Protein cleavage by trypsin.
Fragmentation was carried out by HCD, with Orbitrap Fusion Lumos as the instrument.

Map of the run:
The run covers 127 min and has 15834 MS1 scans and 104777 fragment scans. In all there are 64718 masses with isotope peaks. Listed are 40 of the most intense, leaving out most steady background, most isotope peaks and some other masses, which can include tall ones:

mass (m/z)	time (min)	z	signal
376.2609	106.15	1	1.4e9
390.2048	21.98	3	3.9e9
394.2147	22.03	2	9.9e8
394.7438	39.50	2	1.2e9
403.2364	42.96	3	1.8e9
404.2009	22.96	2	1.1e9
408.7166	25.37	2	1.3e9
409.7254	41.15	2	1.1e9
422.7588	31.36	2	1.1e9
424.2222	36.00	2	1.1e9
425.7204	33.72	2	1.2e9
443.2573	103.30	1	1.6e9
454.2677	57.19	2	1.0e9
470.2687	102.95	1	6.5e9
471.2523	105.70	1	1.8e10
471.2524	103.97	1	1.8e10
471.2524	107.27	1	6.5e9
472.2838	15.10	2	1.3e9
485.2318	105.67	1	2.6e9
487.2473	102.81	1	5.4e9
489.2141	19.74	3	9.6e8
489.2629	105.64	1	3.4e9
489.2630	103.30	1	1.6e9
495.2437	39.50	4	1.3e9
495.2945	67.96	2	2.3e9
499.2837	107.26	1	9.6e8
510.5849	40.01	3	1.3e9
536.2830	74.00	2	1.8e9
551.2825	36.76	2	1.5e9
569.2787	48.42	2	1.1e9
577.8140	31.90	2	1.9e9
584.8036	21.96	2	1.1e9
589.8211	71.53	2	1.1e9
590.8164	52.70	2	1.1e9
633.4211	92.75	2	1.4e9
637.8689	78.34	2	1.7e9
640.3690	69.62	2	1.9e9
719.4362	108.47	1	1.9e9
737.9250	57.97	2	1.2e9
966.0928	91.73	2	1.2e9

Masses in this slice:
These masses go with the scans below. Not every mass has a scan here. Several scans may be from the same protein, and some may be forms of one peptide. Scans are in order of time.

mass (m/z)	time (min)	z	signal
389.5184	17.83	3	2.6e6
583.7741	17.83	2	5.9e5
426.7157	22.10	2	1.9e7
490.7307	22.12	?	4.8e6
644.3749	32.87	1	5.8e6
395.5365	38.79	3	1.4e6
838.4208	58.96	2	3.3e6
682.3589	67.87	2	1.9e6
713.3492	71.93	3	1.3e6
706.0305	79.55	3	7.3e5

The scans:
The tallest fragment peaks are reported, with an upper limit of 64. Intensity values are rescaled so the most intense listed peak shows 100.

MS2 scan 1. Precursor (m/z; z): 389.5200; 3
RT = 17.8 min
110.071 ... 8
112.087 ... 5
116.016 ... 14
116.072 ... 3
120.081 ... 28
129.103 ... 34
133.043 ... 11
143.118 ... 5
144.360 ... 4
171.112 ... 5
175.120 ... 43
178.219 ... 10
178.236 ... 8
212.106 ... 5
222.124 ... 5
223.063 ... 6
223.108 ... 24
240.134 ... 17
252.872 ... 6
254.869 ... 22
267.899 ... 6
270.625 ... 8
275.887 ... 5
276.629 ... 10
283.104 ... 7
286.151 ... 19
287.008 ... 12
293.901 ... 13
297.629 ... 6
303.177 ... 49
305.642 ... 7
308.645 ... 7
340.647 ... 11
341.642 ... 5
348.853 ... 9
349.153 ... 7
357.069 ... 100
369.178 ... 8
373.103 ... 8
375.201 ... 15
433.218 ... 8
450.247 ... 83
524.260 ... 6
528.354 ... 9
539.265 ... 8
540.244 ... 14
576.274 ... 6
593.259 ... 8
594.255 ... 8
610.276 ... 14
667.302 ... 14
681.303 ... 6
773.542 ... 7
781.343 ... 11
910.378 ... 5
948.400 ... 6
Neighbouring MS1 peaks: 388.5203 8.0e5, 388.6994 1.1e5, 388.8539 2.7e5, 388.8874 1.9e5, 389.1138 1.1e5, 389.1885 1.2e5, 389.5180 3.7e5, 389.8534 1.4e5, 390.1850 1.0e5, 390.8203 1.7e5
Top hit: QKENGC(+57.02)FQR (confidence 99%)
Ions assigned: y3+ = 450.25 | y2+ = 303.18 | y1+ = 175.12 | imm F = 120.08 | y2-NH3+ = 286.15 | b2-NH3+ = 240.13 | b5-NH3+ = 540.24 | y5+ = 667.30 | y4+ = 610.28 | imm C(cam) = 133.04 | y6+ = 781.34 | b3-NH3+ = 369.18 | y4-NH3+ = 593.26 | y3-NH3+ = 433.22 | b5-NH3++ = 270.63 | b5-H2O+ = 539.27 | y4++ = 305.64 | y7+ = 910.38 | imm R-NH3 = 112.09

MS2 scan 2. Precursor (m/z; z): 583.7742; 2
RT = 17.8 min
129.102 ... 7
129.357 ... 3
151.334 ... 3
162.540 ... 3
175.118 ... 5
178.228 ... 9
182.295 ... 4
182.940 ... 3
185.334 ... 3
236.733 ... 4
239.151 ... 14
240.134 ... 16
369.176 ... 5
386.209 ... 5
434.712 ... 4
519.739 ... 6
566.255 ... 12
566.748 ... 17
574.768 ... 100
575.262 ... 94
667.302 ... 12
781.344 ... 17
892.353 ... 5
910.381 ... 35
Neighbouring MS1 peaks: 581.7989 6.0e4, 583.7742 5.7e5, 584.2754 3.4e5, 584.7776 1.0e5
The same neutral mass as scan 1, at another charge and at about the same time. Recurring here: scan 1's y1+, y5+, y6+ and y7+.
Top hit: QKENGC(+57.02)FQR (confidence 99%)
Ions assigned: parent-H2O++ = 574.77 | parent-NH3++ = 575.26 | y7+ = 910.38 | y6+ = 781.34 | b2-NH3+ = 240.13 | b2-H2O+ = 239.15 | y5+ = 667.30 | y8++ = 519.74 | y1+ = 175.12 | b3+ = 386.21 | b3-NH3+ = 369.18

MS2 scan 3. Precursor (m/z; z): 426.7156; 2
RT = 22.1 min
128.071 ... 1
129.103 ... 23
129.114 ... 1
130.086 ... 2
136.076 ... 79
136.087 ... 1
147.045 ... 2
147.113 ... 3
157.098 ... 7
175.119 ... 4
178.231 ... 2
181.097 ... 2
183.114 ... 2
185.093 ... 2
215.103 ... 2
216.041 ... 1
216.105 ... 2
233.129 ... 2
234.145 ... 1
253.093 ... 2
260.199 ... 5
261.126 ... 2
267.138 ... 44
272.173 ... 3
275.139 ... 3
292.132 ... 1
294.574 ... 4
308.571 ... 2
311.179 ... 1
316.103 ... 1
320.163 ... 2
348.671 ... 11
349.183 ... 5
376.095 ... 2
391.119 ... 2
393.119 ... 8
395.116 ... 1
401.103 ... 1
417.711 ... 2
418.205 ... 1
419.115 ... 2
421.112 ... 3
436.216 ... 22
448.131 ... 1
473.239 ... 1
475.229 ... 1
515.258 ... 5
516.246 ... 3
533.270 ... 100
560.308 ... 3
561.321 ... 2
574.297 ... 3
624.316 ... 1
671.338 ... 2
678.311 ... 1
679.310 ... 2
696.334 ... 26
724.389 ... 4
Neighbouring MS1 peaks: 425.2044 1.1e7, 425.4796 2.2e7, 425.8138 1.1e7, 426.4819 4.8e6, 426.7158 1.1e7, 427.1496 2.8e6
Top hit: GVYPSSSR (confidence 99%)
Ions assigned: y5+ = 533.27 | imm Y = 136.08 | y5++ = 267.14 | y6+ = 696.33 | a2+ = 129.10 | y4+ = 436.22 | y6++ = 348.67 | b2+ = 157.10 | y5-H2O+ = 515.26 | y3+ = 349.18 | y1+ = 175.12 | y5-NH3+ = 516.25 | PS internal = 185.09 | YP-CO internal = 233.13 | parent-H2O++ = 417.71 | y6-NH3+ = 679.31 | b3+ = 320.16 | YP internal = 261.13 | parent-NH3++ = 418.21 | imm R = 129.11 | b7+ = 678.31

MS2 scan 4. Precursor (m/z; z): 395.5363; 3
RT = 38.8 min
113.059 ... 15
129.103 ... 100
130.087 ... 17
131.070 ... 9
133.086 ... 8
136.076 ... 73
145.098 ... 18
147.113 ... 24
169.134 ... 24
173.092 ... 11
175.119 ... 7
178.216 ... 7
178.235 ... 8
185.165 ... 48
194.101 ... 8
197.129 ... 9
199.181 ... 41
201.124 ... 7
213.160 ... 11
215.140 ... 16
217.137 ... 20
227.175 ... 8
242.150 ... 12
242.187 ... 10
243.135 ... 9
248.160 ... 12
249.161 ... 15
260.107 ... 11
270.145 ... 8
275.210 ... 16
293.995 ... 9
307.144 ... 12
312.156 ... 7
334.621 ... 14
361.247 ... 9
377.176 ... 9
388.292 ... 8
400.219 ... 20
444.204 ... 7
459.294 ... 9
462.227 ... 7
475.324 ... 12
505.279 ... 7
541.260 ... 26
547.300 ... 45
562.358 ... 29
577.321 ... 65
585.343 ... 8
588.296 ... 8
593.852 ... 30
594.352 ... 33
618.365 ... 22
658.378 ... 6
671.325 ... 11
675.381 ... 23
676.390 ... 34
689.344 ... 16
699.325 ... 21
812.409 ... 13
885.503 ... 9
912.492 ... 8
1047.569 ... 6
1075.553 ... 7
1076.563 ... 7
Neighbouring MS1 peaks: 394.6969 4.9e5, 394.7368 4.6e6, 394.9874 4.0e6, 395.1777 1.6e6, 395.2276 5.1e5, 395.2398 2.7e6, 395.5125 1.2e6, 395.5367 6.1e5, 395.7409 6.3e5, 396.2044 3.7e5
Top hit: IMQLSAPHC(+57.02)K (confidence 90%)
Ions assigned: y1-H2O+ = 129.10 | y4+ = 541.26 | y1+ = 147.11 | y6+ = 699.33 | a2+ = 217.14 | y1-NH3+ = 130.09 | y7+ = 812.41 | y2+ = 307.14 | y3+ = 444.20 | y8-NH3++ = 462.23

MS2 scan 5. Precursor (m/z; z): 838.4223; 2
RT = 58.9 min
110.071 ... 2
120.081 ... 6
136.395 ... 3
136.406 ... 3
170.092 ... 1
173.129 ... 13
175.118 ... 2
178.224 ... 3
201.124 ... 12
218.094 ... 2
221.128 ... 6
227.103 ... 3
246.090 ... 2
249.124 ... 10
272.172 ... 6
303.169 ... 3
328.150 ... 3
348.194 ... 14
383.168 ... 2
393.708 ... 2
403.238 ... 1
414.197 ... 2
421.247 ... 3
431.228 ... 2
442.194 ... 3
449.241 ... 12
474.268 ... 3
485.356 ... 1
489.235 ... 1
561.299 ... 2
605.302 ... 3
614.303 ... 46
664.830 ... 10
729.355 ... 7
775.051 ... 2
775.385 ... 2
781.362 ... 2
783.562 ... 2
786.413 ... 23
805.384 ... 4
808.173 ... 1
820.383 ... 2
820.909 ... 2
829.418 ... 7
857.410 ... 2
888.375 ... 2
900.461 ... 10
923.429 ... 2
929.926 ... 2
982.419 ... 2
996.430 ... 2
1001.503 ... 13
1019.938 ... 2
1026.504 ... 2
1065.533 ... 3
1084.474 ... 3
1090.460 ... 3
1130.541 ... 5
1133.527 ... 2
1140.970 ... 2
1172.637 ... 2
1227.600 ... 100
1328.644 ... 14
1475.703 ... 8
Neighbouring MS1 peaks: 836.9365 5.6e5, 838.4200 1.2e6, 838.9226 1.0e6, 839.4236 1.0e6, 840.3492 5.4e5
Top hit: SIFTPETNPQSGLER (confidence 99%)
Ions assigned: y11+ = 1227.60 | y11++ = 614.30 | y7+ = 786.41 | y12+ = 1328.64 | b3+ = 348.19 | a2+ = 173.13 | y9+ = 1001.50 | b2+ = 201.12 | b4+ = 449.24 | FT internal = 249.12 | y12++ = 664.83 | y8+ = 900.46 | y13+ = 1475.70 | y13-H2O++ = 729.36 | parent-H2O++ = 829.42 | imm F = 120.08 | FT-CO internal = 221.13 | y10+ = 1130.54 | TPE internal = 328.15 | y4+ = 474.27 | PETN internal = 442.19 | a4+ = 421.25 | y11-H2O++ = 605.30 | PE internal = 227.10 | y1+ = 175.12 | b4-H2O+ = 431.23 | y5+ = 561.30 | y7++ = 393.71

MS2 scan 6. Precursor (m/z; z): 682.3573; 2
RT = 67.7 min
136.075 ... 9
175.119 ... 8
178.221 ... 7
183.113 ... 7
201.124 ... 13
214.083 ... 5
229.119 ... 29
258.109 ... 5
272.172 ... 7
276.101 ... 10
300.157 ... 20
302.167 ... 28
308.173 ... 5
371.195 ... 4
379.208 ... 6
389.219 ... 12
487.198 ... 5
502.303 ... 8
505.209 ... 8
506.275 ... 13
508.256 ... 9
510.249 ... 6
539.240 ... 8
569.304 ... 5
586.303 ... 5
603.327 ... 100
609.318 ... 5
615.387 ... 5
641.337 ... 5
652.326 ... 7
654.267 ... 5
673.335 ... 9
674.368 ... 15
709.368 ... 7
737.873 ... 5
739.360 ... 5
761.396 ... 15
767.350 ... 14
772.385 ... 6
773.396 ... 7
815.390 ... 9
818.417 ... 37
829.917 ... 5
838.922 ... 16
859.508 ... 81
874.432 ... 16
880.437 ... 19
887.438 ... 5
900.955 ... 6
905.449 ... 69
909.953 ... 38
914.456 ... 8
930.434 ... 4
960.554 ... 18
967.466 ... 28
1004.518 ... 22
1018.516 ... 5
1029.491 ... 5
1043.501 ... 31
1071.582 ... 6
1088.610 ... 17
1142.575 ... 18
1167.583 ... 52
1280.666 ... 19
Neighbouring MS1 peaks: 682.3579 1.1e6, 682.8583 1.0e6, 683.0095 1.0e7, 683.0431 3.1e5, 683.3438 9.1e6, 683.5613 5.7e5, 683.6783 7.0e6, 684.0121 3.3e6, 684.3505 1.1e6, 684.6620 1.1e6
Top hit: AGM(+15.99)QTPFLIVDR (confidence 99%)
Ions assigned: y7+ = 859.51 | y8+ = 960.55 | y9+ = 1088.61 | y3+ = 389.22 | b3+ = 276.10 | b5+ = 505.21 | y4+ = 502.30 | y1+ = 175.12 | y9-NH3+ = 1071.58 | b5-H2O+ = 487.20 | y5+ = 615.39 | y10-H2O++ = 609.32
Another precursor seems to contribute: LDAAMAGHIYVSGSAPSFPR (3+, m/z 683.01): b2+ = 229.12 | y2+ = 272.17 | b3+ = 300.16 | b4+ = 371.20 | y4+ = 506.28 | y5+ = 603.33 | y6+ = 674.37 | y7+ = 761.40 | b8+ = 767.35 | y8+ = 818.42 | b9+ = 880.44 | y9+ = 905.45 | y10+ = 1004.52 | b10+ = 1043.50 | b11+ = 1142.58 | y11+ = 1167.58 | y12+ = 1280.67

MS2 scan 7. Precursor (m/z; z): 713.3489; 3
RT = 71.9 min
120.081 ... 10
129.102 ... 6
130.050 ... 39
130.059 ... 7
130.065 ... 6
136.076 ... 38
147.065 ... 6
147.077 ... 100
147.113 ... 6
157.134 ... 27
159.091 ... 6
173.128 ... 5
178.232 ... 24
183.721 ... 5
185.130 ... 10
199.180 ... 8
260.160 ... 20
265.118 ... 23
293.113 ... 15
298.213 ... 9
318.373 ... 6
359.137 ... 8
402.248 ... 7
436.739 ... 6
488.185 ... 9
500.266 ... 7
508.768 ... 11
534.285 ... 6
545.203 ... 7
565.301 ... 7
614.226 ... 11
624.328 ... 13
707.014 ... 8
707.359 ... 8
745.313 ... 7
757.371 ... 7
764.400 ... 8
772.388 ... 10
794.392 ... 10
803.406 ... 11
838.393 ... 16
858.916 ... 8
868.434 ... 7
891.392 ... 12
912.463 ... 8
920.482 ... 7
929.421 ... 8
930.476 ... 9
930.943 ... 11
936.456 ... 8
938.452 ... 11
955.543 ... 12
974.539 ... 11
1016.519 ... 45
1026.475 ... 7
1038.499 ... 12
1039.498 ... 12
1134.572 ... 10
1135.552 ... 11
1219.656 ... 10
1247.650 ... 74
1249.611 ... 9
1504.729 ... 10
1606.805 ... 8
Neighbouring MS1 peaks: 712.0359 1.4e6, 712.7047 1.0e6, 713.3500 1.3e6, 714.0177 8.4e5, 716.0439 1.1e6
Top hit: YETTIRPIC(+57.02)LPC(+57.02)TEGSIQ (confidence 99%)
Ions assigned: y1+ = 147.08 | b10+ = 1247.65 | y1-NH3+ = 130.05 | imm Y = 136.08 | a2+ = 265.12 | y2+ = 260.16 | b2+ = 293.11 | b10++ = 624.33 | y8+ = 891.39 | b13++ = 803.41 | b8+ = 974.54 | b16-H2O++ = 930.94 | b9+ = 1134.57 | b13-H2O++ = 794.39 | b12+ = 1504.73 | a10+ = 1219.66 | PC(+57.02)TE internal = 488.19 | PC(+57.02)T internal = 359.14 | b6+ = 764.40 | b14-H2O++ = 858.92 | PC(+57.02)TEG internal = 545.20 | y13-NH3++ = 757.37

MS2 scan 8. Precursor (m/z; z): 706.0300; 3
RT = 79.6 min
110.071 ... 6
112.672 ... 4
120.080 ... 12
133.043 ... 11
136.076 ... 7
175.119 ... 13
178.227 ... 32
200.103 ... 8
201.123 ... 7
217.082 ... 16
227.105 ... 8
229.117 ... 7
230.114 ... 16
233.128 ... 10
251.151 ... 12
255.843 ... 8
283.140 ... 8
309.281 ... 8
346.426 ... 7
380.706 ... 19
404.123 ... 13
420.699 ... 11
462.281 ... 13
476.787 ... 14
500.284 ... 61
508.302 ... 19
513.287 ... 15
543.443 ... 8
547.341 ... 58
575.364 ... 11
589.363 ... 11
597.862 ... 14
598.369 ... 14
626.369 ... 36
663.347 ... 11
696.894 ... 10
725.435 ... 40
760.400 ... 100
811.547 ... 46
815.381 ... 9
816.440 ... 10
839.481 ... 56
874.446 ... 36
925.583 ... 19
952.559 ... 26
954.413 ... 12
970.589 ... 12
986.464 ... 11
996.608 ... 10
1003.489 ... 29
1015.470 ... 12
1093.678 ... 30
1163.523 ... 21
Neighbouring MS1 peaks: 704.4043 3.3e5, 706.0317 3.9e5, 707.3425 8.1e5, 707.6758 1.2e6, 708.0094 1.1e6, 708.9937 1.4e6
Top hit: HLYVLVNLC(+57.02)ENPYPIDR selected as M+1 (confidence 99%)
Ions assigned: y6+ = 760.40 | y4+ = 500.28 | b7+ = 839.48 | b6+ = 725.44 | b5+ = 626.37 | y7+ = 874.45 | y8+ = 1003.49 | b8+ = 952.56 | y9+ = 1163.52 | y6++ = 380.71 | b4+ = 513.29 | b8++ = 476.79 | a5+ = 598.37 | C(+57.02)EN internal = 404.12 | y1+ = 175.12 | b2+ = 251.15 | imm C(cam) = 133.04 | y5+ = 663.35 | y8-NH3+ = 986.46 | imm Y = 136.08 | imm H = 110.07

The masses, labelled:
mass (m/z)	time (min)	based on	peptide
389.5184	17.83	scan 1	QKENGC(+57.02)FQR
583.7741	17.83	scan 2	QKENGC(+57.02)FQR
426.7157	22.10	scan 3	GVYPSSSR
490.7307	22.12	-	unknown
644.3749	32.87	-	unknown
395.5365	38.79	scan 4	IMQLSAPHC(+57.02)K
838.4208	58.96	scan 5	SIFTPETNPQSGLER
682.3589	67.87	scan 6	AGM(+15.99)QTPFLIVDR
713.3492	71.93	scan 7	YETTIRPIC(+57.02)LPC(+57.02)TEGSIQ
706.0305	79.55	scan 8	HLYVLVNLC(+57.02)ENPYPIDR selected as M+1